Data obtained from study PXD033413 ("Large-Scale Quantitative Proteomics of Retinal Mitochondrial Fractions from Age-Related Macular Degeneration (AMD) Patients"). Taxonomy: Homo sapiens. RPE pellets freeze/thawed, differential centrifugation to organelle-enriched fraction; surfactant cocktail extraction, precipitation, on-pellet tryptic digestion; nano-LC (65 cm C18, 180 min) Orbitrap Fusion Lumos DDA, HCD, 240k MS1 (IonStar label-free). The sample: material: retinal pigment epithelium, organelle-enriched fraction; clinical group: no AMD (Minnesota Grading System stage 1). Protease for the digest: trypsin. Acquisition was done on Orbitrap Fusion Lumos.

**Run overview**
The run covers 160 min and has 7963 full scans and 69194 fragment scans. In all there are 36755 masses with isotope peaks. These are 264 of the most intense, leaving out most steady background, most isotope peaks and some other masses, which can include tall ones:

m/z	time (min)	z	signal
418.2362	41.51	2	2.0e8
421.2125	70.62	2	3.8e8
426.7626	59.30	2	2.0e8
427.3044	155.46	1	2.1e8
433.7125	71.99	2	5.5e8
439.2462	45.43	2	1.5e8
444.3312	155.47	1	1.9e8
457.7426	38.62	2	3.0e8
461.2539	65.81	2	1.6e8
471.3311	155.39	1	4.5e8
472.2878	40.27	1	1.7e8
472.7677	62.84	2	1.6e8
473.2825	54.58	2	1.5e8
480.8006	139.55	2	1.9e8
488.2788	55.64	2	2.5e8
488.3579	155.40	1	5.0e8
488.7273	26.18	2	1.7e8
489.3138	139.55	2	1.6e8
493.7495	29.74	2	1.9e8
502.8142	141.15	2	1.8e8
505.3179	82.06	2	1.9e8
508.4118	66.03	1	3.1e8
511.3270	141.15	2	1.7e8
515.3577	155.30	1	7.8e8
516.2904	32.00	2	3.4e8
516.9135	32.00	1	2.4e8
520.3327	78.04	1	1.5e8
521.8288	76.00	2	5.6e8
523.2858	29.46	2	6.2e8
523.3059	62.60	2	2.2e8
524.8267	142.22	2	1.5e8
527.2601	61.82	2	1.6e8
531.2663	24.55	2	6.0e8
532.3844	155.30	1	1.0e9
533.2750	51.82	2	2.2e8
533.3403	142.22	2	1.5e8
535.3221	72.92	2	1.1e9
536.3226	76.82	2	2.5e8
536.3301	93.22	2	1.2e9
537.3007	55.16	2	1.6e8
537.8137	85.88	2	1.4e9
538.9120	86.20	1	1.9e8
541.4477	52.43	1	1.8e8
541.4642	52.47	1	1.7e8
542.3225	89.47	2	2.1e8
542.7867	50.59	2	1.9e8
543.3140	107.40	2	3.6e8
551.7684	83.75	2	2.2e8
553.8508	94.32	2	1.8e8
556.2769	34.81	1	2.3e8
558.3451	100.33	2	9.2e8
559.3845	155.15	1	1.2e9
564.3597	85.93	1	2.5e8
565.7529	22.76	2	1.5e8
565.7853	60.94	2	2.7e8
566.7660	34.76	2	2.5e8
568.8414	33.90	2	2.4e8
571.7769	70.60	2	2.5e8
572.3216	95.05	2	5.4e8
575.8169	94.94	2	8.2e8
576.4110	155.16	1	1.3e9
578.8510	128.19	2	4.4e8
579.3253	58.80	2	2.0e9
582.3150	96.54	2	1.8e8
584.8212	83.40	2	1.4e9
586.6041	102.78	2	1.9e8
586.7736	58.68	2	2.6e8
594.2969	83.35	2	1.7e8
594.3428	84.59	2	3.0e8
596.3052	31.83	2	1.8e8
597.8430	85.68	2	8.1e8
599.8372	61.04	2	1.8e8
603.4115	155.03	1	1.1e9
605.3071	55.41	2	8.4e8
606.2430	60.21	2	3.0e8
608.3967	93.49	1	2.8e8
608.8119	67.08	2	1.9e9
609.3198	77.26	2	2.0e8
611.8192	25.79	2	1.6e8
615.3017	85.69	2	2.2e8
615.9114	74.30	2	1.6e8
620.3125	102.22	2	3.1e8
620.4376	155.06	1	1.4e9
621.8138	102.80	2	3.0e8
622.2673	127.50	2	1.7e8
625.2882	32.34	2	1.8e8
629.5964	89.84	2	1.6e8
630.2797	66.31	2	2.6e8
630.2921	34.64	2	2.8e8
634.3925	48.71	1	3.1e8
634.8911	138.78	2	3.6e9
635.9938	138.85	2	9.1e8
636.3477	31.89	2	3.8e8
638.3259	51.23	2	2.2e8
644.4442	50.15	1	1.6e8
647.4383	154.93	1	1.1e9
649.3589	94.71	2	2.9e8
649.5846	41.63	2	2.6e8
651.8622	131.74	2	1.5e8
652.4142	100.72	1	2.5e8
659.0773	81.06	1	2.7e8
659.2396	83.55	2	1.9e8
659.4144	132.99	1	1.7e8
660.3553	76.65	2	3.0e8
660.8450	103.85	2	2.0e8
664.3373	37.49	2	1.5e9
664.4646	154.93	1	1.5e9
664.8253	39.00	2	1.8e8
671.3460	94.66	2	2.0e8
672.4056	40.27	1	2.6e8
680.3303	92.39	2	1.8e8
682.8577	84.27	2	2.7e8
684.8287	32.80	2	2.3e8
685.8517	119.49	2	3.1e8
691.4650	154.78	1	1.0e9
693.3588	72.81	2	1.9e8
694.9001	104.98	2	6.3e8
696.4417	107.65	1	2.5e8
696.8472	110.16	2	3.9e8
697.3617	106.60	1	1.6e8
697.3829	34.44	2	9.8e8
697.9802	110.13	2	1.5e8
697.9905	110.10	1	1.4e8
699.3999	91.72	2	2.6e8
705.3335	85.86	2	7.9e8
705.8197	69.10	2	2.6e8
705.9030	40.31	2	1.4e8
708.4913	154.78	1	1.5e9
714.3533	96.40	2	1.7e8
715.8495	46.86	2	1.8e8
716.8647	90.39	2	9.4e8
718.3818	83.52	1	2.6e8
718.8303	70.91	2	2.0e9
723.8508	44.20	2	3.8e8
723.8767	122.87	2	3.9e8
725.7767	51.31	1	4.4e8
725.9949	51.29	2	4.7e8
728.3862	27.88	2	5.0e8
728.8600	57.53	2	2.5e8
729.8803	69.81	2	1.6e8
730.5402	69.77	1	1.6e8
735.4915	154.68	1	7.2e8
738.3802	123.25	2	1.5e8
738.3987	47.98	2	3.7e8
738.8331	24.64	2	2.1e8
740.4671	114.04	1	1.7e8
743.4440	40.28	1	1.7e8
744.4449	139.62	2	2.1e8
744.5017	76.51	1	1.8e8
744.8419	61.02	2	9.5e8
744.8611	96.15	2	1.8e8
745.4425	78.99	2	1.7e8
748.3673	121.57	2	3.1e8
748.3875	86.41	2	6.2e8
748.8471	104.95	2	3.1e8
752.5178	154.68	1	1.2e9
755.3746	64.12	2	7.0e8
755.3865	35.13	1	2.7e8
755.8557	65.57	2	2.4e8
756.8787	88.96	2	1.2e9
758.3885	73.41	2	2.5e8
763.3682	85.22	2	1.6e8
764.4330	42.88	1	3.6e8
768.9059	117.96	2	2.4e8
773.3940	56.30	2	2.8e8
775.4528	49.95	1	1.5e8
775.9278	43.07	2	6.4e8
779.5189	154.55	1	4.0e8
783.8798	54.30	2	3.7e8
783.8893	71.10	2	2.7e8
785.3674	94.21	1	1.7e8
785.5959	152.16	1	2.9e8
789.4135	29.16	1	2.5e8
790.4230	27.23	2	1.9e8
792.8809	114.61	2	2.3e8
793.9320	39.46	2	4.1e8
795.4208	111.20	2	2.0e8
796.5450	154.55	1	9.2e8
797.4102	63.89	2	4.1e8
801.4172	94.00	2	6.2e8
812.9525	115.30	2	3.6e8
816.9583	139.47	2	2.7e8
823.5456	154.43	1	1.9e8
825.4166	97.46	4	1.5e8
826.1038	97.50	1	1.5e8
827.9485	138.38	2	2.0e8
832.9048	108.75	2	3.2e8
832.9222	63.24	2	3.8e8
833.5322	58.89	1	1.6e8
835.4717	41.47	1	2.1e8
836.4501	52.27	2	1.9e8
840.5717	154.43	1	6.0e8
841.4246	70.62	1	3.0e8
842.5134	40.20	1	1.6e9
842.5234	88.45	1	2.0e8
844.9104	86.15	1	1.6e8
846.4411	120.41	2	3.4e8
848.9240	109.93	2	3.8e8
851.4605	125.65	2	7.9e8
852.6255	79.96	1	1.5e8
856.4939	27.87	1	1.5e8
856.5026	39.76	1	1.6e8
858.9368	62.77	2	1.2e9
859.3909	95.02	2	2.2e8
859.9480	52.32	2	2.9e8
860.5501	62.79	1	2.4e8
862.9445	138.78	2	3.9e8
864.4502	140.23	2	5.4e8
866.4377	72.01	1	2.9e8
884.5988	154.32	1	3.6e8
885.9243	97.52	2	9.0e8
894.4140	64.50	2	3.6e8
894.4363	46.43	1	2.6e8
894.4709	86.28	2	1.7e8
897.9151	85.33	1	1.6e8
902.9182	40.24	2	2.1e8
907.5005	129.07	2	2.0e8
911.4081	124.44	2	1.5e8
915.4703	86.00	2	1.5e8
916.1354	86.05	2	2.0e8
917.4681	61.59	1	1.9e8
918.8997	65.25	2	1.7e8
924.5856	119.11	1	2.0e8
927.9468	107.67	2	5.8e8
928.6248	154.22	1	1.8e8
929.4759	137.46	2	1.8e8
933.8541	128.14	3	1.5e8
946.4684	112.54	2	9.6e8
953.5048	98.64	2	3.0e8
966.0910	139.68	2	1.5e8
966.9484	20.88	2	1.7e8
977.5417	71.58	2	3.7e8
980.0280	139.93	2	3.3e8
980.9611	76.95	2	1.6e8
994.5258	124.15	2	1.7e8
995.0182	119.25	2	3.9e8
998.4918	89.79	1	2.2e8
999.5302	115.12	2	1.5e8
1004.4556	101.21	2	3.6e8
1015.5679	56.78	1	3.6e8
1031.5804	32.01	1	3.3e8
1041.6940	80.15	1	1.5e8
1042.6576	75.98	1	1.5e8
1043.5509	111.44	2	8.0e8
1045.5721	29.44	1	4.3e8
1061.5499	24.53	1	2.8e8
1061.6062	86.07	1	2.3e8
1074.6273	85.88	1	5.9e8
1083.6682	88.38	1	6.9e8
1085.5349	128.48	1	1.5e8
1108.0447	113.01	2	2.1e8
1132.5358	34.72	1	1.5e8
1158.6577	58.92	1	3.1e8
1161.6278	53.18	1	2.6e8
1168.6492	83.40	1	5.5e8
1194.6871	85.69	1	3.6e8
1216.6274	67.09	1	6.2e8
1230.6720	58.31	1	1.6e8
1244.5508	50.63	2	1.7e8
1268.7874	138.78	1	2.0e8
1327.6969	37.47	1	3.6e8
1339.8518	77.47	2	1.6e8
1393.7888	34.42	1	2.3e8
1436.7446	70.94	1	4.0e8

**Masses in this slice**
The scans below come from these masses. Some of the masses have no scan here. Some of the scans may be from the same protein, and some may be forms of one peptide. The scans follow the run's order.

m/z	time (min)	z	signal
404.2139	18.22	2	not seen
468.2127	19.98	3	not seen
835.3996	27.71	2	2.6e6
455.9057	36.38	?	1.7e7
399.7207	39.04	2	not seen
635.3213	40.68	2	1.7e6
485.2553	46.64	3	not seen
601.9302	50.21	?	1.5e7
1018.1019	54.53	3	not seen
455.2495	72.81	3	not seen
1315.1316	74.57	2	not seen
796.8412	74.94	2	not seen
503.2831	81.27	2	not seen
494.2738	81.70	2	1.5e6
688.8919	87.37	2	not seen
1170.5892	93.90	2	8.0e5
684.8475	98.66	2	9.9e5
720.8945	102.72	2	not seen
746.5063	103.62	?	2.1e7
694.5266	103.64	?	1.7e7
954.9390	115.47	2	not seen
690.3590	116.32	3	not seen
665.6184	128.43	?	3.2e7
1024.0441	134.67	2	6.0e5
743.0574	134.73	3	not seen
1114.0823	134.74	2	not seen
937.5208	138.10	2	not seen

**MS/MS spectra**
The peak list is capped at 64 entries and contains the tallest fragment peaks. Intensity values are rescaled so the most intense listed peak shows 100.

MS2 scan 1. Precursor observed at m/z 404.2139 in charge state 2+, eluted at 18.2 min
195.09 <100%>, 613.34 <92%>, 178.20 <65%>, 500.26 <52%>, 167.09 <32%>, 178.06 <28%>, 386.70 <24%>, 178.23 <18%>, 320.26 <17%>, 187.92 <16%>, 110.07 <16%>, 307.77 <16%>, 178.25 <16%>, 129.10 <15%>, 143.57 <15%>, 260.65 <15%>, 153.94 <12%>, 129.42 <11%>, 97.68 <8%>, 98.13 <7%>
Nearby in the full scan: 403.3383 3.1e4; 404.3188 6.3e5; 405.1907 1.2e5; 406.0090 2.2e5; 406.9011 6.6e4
Ions assigned: b2 = 195.09 | y5 = 613.34 | y4 = 500.26 | a2 = 167.09 | imm(H) = 110.07
Best match: GHLTHSR
ID confidence: 0.40
Source protein: Testis-expressed protein 2 (TEX2, Q8IWB9), if the peptide is right

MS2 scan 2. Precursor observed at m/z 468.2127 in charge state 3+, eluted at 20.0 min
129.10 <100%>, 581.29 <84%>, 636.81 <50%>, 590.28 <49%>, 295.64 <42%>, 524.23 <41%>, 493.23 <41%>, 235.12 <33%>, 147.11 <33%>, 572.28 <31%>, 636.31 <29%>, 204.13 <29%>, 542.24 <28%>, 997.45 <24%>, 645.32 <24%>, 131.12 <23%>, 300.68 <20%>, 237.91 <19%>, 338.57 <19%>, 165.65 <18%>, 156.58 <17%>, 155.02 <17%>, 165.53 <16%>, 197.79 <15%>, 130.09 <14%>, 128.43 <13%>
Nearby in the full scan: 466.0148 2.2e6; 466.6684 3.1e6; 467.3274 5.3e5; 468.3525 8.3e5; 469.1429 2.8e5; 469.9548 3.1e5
Ions assigned: y1-H2O = 129.10 | y6 = 590.28 | y6++ = 295.64 | b5-H2O = 524.23 | y5 = 493.23 | y1 = 147.11 | y2 = 204.13 | b5 = 542.24 | b10 = 997.45 | y1-NH3 = 130.09
Best match: VMHSSPSSPSSDGK
ID confidence: 0.90
Source protein: Oxysterol-binding protein 2 (OSBP2, Q969R2)

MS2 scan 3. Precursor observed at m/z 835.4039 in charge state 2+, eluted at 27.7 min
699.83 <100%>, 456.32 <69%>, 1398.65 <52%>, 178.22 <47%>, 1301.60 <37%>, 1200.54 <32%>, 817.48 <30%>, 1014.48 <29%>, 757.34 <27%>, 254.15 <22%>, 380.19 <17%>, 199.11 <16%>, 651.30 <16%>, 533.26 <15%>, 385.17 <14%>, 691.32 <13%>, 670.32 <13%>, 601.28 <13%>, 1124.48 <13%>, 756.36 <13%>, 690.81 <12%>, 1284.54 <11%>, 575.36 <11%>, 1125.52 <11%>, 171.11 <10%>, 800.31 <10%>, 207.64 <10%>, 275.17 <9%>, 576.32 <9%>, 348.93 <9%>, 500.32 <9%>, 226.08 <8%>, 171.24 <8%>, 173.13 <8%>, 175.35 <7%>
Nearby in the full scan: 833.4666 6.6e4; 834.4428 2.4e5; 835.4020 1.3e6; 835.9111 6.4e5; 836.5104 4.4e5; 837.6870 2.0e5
Ions assigned: y13++ = 699.83 | y13 = 1398.65 | y12 = 1301.60 | y11 = 1200.54 | y9 = 1014.48 | y6 = 757.34 | b3-H2O = 254.15 | internal-PT = 199.11 | y12++ = 651.30 | y4 = 533.26 | internal-PTGE = 385.17 | y13-NH3++ = 691.32 | y5 = 670.32 | y14++ = 756.36 | y13-H2O++ = 690.81 | y10-H2O = 1125.52 | internal-PT-CO = 171.11 | y2 = 275.17
Best match: ASLPTGEGSISHEEQK
ID confidence: 0.99
Source protein: MICOS complex subunit MIC25 (CHCHD6, Q9BRQ6)

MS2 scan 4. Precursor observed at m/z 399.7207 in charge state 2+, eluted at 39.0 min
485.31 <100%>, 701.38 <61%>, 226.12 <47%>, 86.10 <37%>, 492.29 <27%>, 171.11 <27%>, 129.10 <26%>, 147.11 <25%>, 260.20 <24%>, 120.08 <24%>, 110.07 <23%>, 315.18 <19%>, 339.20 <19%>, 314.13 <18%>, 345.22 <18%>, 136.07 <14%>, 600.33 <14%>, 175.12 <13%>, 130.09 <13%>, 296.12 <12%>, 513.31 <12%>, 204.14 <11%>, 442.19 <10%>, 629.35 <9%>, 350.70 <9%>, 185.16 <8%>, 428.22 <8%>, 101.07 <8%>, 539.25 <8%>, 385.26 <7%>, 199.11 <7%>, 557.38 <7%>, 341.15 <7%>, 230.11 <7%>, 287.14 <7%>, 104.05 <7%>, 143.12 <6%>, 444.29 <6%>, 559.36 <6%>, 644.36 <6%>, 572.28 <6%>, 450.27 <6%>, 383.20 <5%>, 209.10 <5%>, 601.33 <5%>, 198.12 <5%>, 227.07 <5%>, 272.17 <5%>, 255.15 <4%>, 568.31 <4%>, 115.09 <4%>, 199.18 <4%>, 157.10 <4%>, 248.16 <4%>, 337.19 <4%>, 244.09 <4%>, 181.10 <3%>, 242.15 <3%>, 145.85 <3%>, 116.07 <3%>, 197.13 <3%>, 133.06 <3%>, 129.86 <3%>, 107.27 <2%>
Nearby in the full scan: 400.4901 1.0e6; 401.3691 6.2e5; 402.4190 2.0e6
Ions assigned: y4 = 485.31 | y6 = 701.38 | internal-PQ = 226.12 | imm(L/I) = 86.10 | a2 = 171.11 | y1-H2O = 129.10 | y1 = 147.11 | y2 = 260.20 | internal-PQL = 339.20 | b3 = 314.13 | y5 = 600.33 | y1-NH3 = 130.09 | b3-H2O = 296.12 | internal-TDPQ = 442.19 | imm(Q) = 101.07 | b5 = 539.25 | b2 = 199.11 | internal-DPQ = 341.15 | internal-PQ-CO = 198.12 | b2-H2O = 181.10 | internal-QL = 242.15
Best match: PTDPQLK
ID confidence: 0.95
Source protein: GRAM domain-containing protein 4 (GRAMD4, Q6IC98) (or a close relative)

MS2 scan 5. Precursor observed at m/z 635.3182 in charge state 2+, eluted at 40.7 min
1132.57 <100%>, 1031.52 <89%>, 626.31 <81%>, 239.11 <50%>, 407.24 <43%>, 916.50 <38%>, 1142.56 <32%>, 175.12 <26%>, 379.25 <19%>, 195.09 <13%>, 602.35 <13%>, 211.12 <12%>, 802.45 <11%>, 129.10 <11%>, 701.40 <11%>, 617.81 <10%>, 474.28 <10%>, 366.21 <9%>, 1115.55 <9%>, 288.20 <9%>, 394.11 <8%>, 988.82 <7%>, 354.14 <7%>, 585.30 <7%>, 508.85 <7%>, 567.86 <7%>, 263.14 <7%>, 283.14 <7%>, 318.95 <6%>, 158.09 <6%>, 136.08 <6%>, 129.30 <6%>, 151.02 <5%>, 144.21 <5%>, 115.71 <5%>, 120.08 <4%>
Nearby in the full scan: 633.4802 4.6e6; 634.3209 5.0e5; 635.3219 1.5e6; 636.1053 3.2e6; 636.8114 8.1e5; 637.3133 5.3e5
Ions assigned: y9 = 1132.57 | y8 = 1031.52 | p-H2O++ = 626.31 | b2 = 239.11 | y7 = 916.50 | y1 = 175.12 | y4 = 602.35 | a2 = 211.12 | y6 = 802.45 | y5 = 701.40 | y3 = 474.28 | y9-NH3 = 1115.55 | y2 = 288.20 | b3 = 354.14 | y4-NH3 = 585.30 | y1-NH3 = 158.09
Best match: HTDNTVQWLR
ID confidence: 0.99
Source protein: Ras GTPase-activating-like protein IQGAP2 (IQGAP2, Q13576)

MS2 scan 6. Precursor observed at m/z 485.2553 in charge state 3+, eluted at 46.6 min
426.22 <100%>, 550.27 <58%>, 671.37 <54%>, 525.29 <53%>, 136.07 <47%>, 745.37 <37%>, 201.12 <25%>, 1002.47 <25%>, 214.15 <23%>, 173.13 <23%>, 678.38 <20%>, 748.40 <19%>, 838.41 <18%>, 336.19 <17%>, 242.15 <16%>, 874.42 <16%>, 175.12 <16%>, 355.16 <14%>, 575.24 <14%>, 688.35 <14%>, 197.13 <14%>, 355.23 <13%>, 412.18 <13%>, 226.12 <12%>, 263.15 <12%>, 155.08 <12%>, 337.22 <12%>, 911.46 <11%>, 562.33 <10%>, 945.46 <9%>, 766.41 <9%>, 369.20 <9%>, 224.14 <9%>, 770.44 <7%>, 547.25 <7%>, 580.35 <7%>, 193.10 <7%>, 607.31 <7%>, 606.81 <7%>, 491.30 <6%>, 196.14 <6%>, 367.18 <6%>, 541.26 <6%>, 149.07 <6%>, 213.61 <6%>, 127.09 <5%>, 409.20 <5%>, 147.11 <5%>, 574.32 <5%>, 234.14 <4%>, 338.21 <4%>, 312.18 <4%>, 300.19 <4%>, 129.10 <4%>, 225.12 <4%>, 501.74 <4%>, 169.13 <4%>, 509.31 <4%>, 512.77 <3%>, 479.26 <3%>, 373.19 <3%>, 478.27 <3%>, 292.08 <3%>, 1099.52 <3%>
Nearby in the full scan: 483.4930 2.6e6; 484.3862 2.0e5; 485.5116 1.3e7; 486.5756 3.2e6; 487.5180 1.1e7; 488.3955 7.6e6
Ions assigned: y4 = 426.22 | y11++ = 550.27 | y5 = 525.29 | imm(Y) = 136.07 | y7 = 745.37 | y10 = 1002.47 | a2 = 214.15 | b8-H2O = 748.40 | b2 = 242.15 | y8 = 874.42 | y1 = 175.12 | internal-PGAE = 355.16 | internal-PGAEGY = 575.24 | y6 = 688.35 | b3 = 355.23 | internal-PGAEG = 412.18 | internal-PGA = 226.12 | y5++ = 263.15 | internal-PG = 155.08 | b3-H2O = 337.22 | b9-H2O = 911.46 | b6-H2O = 562.33 | y9 = 945.46 | b8 = 766.41 | y3 = 369.20 | b2-H2O = 224.14 | b6 = 580.35 | y12++ isotope = 607.31 | y12++ = 606.81 | b5-H2O = 491.30 | y11+++ = 367.18 | y11-H2O++ = 541.26 | y4++ = 213.61 | internal-PG-CO = 127.09 | y4-NH3 = 409.20 | b3-NH3 = 338.21 | y2 = 312.18 | b2-NH3 = 225.12 | y10++ = 501.74 | b5 = 509.31 | y7++ = 373.19
Best match: QLLPGAEGYVGGHR
ID confidence: 0.99
Source protein: Testis-expressed protein 2 (TEX2, Q8IWB9)

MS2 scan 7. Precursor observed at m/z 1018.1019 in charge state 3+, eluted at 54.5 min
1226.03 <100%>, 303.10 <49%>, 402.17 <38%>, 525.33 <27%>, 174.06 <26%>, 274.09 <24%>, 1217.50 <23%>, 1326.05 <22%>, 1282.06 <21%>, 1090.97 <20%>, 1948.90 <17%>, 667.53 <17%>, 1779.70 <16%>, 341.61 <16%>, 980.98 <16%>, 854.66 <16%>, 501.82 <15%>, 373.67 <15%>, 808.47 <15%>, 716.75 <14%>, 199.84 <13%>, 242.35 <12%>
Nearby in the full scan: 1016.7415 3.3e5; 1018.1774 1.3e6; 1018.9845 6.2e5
Ions assigned: y21++ = 1226.03 | b2 = 303.10 | b3 = 402.17 | y4 = 525.33 | b1 = 174.06
Best match: [+42.0106]-MEVAEPSSPTEEEEEEEEHSAEPRPR
ID confidence: 0.60
Source protein: BRISC and BRCA1-A complex member 1 (BABAM1, Q9NWV8), if the peptide is right

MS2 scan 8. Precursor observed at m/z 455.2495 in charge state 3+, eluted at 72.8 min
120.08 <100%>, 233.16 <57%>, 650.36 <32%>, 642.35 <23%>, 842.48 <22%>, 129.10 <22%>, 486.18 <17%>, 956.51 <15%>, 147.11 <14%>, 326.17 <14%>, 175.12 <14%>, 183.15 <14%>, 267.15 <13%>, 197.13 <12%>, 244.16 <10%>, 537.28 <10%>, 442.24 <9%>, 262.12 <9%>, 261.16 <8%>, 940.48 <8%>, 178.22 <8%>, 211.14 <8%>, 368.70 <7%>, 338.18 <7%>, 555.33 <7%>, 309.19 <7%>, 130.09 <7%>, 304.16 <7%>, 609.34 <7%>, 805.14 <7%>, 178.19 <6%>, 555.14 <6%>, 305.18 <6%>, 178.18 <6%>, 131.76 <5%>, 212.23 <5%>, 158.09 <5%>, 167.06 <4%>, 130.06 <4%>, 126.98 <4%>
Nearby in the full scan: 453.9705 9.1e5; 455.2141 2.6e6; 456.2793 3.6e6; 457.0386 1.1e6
Ions assigned: imm(F) = 120.08 | a2 = 233.16 | y6 = 642.35 | y8 = 842.48 | y1-H2O = 129.10 | y9 = 956.51 | y1 = 147.11 | y4 = 442.24 | internal-FN = 262.12 | b2 = 261.16 | internal-SLH = 338.18 | y5 = 555.33 | y1-NH3 = 130.09 | y3 = 305.18
Best match: IFFNSLSLHASK
ID confidence: 0.99
Source protein: Conserved oligomeric Golgi complex subunit 6 (COG6, Q9Y2V7)

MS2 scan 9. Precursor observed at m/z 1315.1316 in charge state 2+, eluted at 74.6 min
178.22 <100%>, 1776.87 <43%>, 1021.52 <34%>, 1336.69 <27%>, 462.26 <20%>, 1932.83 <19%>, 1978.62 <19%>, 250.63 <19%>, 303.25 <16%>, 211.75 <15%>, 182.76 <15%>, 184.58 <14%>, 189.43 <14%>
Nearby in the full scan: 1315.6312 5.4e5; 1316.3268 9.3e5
Ions assigned: y17 = 1776.87 | y10 = 1021.52 | y13 = 1336.69 | y4 = 462.26
Best match: AFQASSSSSPETLTDVGTSSQVSSLR
ID confidence: 0.60
Source protein: Protein FAM221A (FAM221A, A4D161), if the peptide is right

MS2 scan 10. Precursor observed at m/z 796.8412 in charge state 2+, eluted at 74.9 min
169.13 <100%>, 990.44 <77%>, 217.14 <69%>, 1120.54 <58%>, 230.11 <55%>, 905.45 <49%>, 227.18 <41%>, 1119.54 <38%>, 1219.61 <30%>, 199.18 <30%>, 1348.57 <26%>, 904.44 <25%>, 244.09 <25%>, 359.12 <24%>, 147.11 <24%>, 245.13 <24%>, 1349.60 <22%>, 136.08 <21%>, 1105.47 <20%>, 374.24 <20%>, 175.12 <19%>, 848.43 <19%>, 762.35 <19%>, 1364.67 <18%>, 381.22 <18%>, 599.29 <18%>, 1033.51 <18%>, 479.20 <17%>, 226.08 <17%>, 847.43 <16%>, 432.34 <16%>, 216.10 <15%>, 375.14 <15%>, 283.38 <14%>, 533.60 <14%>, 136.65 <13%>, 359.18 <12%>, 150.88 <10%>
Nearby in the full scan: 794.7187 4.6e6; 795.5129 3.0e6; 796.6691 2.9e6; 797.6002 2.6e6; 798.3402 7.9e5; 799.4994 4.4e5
Ions assigned: y8 = 990.44 | a2 = 217.14 | y11 = 1348.57 | internal-NED = 359.12 | y1 = 147.11 | b2 = 245.13 | imm(Y) = 136.08 | y9 = 1105.47 | y6 = 762.35 | y3 = 381.22 | y5 = 599.29 | internal-PMYS = 479.20 | b3 = 359.18
Best match: LMNEDPMYSMYAK
ID confidence: 0.99
Source protein: Signal transducing adapter molecule 1 (STAM, Q92783)

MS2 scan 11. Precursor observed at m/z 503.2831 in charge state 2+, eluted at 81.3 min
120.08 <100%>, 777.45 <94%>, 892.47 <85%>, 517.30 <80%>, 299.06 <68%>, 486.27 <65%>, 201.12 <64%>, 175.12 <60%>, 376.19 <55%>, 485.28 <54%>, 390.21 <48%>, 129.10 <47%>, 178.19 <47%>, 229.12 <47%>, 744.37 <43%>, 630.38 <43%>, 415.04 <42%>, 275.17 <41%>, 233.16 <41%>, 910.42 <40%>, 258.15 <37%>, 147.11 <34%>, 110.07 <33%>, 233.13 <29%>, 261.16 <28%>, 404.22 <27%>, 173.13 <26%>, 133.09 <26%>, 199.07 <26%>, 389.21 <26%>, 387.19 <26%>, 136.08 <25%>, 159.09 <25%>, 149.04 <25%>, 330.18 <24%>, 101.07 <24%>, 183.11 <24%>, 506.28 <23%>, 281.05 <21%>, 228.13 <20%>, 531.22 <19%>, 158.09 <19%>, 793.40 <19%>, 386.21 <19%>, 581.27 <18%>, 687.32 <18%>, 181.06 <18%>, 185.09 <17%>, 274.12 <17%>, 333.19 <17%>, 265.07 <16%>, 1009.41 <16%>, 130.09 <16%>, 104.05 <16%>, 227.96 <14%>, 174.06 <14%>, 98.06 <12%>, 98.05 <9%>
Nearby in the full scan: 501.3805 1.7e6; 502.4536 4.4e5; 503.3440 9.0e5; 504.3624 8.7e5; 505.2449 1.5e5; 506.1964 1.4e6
Ions assigned: imm(F) = 120.08 | y6 = 777.45 | y7 = 892.47 | y4 = 517.30 | a2 = 201.12 | b3 = 376.19 | y1-H2O = 129.10 | b2 = 229.12 | y5 = 630.38 | y2-H2O = 258.15 | y1 = 147.11 | y3 = 404.22 | y3-NH3 = 387.19 | imm(Q) = 101.07 | y3-H2O = 386.21 | y1-NH3 = 130.09
Best match: LDFLLQEK
ID confidence: 0.99
Source protein: Protein WWC2 (WWC2, Q6AWC2)

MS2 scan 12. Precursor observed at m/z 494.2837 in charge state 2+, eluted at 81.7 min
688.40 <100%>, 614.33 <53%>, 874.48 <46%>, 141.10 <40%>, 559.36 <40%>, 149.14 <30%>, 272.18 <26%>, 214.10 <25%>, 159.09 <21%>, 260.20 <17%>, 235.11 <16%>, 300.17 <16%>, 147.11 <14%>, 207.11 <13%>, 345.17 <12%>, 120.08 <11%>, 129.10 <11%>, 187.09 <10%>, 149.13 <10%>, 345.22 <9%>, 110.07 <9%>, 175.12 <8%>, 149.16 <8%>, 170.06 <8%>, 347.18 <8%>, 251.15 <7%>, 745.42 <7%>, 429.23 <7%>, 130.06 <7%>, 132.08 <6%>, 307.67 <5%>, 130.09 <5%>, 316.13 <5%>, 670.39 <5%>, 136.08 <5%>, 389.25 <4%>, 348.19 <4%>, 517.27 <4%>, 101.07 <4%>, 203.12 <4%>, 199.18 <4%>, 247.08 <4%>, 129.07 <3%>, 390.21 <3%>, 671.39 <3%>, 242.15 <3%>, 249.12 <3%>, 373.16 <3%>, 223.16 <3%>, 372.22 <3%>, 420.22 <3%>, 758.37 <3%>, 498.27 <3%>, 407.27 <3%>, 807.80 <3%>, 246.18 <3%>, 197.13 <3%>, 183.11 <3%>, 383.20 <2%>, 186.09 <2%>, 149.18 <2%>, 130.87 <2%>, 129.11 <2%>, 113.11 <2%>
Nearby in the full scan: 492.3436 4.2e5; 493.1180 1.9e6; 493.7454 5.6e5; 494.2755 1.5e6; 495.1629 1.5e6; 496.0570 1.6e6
Ions assigned: y6 = 688.40 | y7 = 874.48 | y5 = 559.36 | a2 = 272.18 | imm(W) = 159.09 | b2 = 300.17 | y1 = 175.12 | y7-NH3++ = 429.23 | y3 = 389.25 | y3-NH3 = 372.22
Best match: IWEGLTLR
ID confidence: 0.99
Source protein: Mesoderm-specific transcript homolog protein (MEST, Q5EB52)

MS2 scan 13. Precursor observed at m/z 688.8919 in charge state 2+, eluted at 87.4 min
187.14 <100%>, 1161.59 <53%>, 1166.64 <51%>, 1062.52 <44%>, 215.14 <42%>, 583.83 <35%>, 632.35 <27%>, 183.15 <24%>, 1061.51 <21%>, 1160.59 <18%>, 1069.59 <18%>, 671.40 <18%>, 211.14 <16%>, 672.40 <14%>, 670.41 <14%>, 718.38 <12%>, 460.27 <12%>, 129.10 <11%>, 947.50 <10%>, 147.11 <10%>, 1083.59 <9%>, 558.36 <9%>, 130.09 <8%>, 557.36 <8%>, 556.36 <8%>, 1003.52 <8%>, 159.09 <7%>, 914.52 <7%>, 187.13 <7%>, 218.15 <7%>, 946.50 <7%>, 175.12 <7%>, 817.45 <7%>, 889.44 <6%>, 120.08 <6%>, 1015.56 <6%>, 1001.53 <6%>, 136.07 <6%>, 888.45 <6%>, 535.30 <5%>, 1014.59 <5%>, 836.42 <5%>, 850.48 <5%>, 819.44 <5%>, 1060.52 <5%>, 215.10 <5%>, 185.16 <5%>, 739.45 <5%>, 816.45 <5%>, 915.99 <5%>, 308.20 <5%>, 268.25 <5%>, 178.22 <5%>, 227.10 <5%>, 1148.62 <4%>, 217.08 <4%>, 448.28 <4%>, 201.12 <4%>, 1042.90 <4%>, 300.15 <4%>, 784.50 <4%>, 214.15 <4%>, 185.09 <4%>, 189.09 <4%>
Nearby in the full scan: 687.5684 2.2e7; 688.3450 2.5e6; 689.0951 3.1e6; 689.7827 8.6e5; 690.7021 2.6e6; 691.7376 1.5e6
Ions assigned: y11 = 1166.64 | y11++ = 583.83 | y12++ = 632.35 | a2 = 183.15 | y10 = 1069.59 | b2 = 211.14 | y1-H2O = 129.10 | y1 = 147.11 | y5 = 558.36 | y1-NH3 = 130.09 | y2 = 218.15 | y10++ = 535.30 | b3 = 308.20 | y2-NH3 = 201.12
Best match: LPPPGEDLVQLAK
ID confidence: 0.99
Source protein: Intraflagellar transport protein 140 homolog (IFT140, Q96RY7)

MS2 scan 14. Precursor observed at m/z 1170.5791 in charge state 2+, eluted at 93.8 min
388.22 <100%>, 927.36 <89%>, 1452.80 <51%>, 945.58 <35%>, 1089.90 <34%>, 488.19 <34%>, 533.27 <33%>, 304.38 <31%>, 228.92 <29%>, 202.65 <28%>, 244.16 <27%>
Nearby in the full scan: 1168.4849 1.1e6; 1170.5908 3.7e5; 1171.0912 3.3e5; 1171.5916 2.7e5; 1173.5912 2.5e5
Ions assigned: y4 = 388.22 | y14 = 1452.80 | b5 = 488.19
Best match: ADSDVADDVPVAQETVQVIPGSK
ID confidence: 0.60
Source protein: Oxysterol-binding protein-related protein 2 (OSBPL2, Q9H1P3), if the peptide is right

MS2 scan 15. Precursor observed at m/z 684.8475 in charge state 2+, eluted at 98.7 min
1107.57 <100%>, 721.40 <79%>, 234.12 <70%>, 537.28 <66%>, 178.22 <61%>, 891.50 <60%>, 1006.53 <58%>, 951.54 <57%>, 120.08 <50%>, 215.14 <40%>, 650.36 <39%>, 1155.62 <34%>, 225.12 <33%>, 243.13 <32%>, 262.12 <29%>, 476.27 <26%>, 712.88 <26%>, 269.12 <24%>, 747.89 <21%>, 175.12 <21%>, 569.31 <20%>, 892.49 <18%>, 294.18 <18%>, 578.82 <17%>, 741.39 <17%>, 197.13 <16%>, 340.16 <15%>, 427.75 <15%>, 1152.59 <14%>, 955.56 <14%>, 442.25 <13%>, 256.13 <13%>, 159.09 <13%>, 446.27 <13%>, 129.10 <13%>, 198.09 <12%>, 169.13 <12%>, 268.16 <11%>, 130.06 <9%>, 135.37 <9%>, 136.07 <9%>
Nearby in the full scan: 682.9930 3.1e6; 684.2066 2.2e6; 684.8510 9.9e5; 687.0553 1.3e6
Ions assigned: y11 = 1107.57 | y7 = 721.40 | a2 = 234.12 | y5 = 537.28 | y9 = 891.50 | y10 = 1006.53 | imm(F) = 120.08 | y6 = 650.36 | b2 = 262.12 | y1 = 175.12
Best match: NFTDGLAIGASFR
ID confidence: 0.99
Source protein: Zinc transporter SLC39A7 (SLC39A7, Q92504)

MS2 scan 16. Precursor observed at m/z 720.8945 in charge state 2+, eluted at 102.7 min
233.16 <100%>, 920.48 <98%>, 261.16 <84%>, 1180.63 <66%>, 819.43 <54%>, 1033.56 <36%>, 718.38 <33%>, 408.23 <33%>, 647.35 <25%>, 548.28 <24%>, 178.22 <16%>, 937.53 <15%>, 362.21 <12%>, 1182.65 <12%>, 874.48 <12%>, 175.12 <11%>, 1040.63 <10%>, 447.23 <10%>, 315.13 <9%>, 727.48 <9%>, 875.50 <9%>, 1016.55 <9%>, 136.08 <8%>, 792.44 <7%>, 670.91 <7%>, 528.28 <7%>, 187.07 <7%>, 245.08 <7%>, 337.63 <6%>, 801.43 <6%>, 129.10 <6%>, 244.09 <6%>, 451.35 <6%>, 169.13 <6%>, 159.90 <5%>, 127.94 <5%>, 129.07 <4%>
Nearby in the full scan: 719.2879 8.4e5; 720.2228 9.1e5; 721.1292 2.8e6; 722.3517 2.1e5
Ions assigned: a2 = 233.16 | y9 = 920.48 | b2 = 261.16 | y11 = 1180.63 | y8 = 819.43 | y10 = 1033.56 | y7 = 718.38 | b3 = 408.23 | y6 = 647.35 | y5 = 548.28 | internal-FLT = 362.21 | y1 = 175.12 | y4 = 447.23 | b8-H2O = 875.50
Best match: FIFLTTAVTNSAR
ID confidence: 0.99
Source protein: Vacuolar protein sorting-associated protein 33B (VPS33B, Q9H267)

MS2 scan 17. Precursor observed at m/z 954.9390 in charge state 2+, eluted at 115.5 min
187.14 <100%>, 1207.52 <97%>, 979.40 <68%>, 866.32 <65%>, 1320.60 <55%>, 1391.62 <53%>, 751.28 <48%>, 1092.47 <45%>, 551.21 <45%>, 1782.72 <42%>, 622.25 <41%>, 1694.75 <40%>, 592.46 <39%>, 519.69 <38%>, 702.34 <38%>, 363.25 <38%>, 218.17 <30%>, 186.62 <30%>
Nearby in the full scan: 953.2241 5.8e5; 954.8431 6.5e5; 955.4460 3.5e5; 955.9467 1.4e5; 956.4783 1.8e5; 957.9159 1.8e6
Ions assigned: a2 = 187.14 | y10 = 1207.52 | y8 = 979.40 | y7 = 866.32 | y11 = 1320.60 | y12 = 1391.62 | y6 = 751.28 | y9 = 1092.47 | y4 = 551.21 | y5 = 622.25 | y15 = 1694.75
Best match: TISSEALDILDEAC[+57.0215]EDK
ID confidence: 0.99
Source protein: Rapamycin-insensitive companion of mTOR (RICTOR, Q6R327)

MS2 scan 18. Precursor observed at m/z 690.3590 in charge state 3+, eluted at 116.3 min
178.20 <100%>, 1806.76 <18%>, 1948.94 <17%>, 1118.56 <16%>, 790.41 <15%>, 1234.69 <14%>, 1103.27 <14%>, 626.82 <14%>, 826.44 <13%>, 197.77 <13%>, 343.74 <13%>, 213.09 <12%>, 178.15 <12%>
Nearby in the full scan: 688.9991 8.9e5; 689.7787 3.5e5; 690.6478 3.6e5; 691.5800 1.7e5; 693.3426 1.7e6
Ions assigned: y12 = 1118.56 | y8 = 790.41
Best match: GQTALGFLYASGLGVNSSQAK
ID confidence: 0.60
Source protein: Protein sel-1 homolog 1 (SEL1L, Q9UBV2), if the peptide is right

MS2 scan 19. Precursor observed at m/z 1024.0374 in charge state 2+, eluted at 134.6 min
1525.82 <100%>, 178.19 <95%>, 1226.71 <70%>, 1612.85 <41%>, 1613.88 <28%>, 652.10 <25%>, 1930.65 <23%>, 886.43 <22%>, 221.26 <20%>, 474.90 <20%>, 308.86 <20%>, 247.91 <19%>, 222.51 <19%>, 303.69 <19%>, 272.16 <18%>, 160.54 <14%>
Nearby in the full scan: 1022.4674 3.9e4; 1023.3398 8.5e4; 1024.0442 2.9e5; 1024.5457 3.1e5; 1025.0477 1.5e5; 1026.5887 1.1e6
Ions assigned: y14 = 1525.82 | y11 = 1226.71 | y15 = 1612.85 | b3 = 272.16
Best match: SALYSPSDPLTLLQADTVR
ID confidence: 0.60
Source protein: Sulfhydryl oxidase 1 (QSOX1, O00391), if the peptide is right

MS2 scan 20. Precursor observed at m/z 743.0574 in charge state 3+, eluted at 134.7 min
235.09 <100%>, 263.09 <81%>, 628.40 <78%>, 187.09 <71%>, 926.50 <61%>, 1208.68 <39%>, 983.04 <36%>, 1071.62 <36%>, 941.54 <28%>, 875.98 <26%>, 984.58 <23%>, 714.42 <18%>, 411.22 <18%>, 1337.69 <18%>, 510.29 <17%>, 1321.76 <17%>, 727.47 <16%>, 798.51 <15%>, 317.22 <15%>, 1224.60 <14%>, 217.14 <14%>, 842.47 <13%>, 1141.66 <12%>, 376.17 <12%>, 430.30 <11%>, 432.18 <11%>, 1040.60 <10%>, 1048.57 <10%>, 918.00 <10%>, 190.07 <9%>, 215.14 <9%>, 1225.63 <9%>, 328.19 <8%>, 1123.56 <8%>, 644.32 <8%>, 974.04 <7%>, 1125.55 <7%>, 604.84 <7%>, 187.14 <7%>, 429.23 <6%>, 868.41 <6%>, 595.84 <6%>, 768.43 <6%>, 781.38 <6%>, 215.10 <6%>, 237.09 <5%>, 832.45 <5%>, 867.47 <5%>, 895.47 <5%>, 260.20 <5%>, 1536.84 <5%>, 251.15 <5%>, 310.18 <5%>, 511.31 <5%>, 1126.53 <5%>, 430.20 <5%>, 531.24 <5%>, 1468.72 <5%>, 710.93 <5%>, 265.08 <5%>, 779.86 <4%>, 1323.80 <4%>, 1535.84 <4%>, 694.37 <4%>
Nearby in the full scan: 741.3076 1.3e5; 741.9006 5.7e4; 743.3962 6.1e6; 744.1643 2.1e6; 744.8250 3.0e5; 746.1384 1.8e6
Ions assigned: a2 = 235.09 | b2 = 263.09 | y6 = 628.40 | y17++ = 926.50 | y11 = 1208.68 | y18++ = 983.04 | y10 = 1071.62 | y16++ = 875.98 | y9 = 984.58 | y12 = 1321.76 | y7 = 727.47 | y8 = 798.51 | y3 = 317.22 | b3 = 376.17 | y4 = 430.30 | internal-TSQD = 432.18 | y19++ = 1048.57 | y17-NH3++ = 918.00 | internal-IT = 215.14 | internal-DVL = 328.19 | y18-H2O++ = 974.04 | y11++ = 604.84 | internal-IT-CO = 187.14 | y11-H2O++ = 595.84 | y14++ = 768.43 | internal-DV = 215.10 | y15++ = 832.45 | y16-NH3++ = 867.47 | y2 = 260.20 | y14 isotope = 1536.84 | internal-LH = 251.15 | internal-SQDV = 430.20 | y13++ = 710.93 | y14 = 1535.84
Best match: MMITSQDVLHSWAVPTLGLK
ID confidence: 0.99
Source protein: Cytochrome c oxidase subunit 2 (MT-CO2, P00403)

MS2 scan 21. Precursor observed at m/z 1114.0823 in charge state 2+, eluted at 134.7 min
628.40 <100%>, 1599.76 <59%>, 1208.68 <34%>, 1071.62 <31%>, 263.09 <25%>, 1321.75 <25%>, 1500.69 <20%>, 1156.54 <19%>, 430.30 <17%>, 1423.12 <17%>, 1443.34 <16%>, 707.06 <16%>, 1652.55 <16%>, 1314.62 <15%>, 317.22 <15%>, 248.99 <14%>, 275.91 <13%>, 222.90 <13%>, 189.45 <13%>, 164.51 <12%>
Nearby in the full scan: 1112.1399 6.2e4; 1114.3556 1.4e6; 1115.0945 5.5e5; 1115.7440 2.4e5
The same neutral mass as scan 20, in a different charge state and at about the same time. Shared peaks include that scan's b2, y3, y4, y6, y10, y11 and y12.
Ions assigned: y6 = 628.40 | b14 = 1599.76 | y11 = 1208.68 | y10 = 1071.62 | b2 = 263.09 | y12 = 1321.75 | b13 = 1500.69 | b10 = 1156.54 | y4 = 430.30 | y3 = 317.22
Best match: MMITSQDVLHSWAVPTLGLK
ID confidence: 0.90
Source protein: Cytochrome c oxidase subunit 2 (MT-CO2, P00403)

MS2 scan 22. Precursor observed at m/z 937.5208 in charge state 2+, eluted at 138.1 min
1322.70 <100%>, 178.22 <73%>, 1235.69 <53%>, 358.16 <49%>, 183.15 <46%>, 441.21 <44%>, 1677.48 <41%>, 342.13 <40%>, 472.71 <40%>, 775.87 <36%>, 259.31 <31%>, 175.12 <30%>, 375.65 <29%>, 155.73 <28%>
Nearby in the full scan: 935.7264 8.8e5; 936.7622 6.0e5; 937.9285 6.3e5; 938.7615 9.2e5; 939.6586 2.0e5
Ions assigned: y12 = 1322.70 | y11 = 1235.69 | y1 = 175.12
Best match: ILDPISSGFLLQSQLSR
ID confidence: 0.60
Source protein: Uncharacterized protein C1orf87 (C1orf87, Q8N0U7), if the peptide is right

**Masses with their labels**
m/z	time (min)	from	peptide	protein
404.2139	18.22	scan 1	GHLTHSR (only a guess)	TEX2, if the peptide is right
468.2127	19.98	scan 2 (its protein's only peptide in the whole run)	VMHSSPSSPSSDGK	OSBP2 (rests on one peptide)
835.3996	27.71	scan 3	ASLPTGEGSISHEEQK	CHCHD6
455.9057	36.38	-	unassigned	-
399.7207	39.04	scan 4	PTDPQLK	GRAMD4 (or a close relative)
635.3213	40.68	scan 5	HTDNTVQWLR	IQGAP2
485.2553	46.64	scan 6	QLLPGAEGYVGGHR	TEX2
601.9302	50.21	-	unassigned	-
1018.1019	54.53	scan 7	[+42.0106]-MEVAEPSSPTEEEEEEEEHSAEPRPR (uncertain)	BABAM1, if the peptide is right
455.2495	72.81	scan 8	IFFNSLSLHASK	COG6
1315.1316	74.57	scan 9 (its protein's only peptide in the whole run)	AFQASSSSSPETLTDVGTSSQVSSLR (uncertain)	FAM221A, if the peptide is right (rests on one peptide)
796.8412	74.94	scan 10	LMNEDPMYSMYAK	STAM
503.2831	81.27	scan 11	LDFLLQEK	WWC2
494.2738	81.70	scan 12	IWEGLTLR	MEST
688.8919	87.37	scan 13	LPPPGEDLVQLAK	IFT140
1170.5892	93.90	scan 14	ADSDVADDVPVAQETVQVIPGSK (uncertain)	OSBPL2, if the peptide is right
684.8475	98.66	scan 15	NFTDGLAIGASFR	SLC39A7
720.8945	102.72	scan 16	FIFLTTAVTNSAR	VPS33B
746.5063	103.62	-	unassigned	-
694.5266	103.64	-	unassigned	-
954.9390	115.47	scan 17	TISSEALDILDEAC[+57.0215]EDK	RICTOR
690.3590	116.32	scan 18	GQTALGFLYASGLGVNSSQAK (uncertain)	SEL1L, if the peptide is right
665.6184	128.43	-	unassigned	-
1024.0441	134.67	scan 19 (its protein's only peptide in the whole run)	SALYSPSDPLTLLQADTVR (uncertain)	QSOX1, if the peptide is right (rests on one peptide)
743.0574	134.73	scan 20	MMITSQDVLHSWAVPTLGLK	MT-CO2
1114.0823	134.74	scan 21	MMITSQDVLHSWAVPTLGLK	MT-CO2
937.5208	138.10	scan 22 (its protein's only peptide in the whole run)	ILDPISSGFLLQSQLSR (uncertain)	C1orf87, if the peptide is right (rests on one peptide)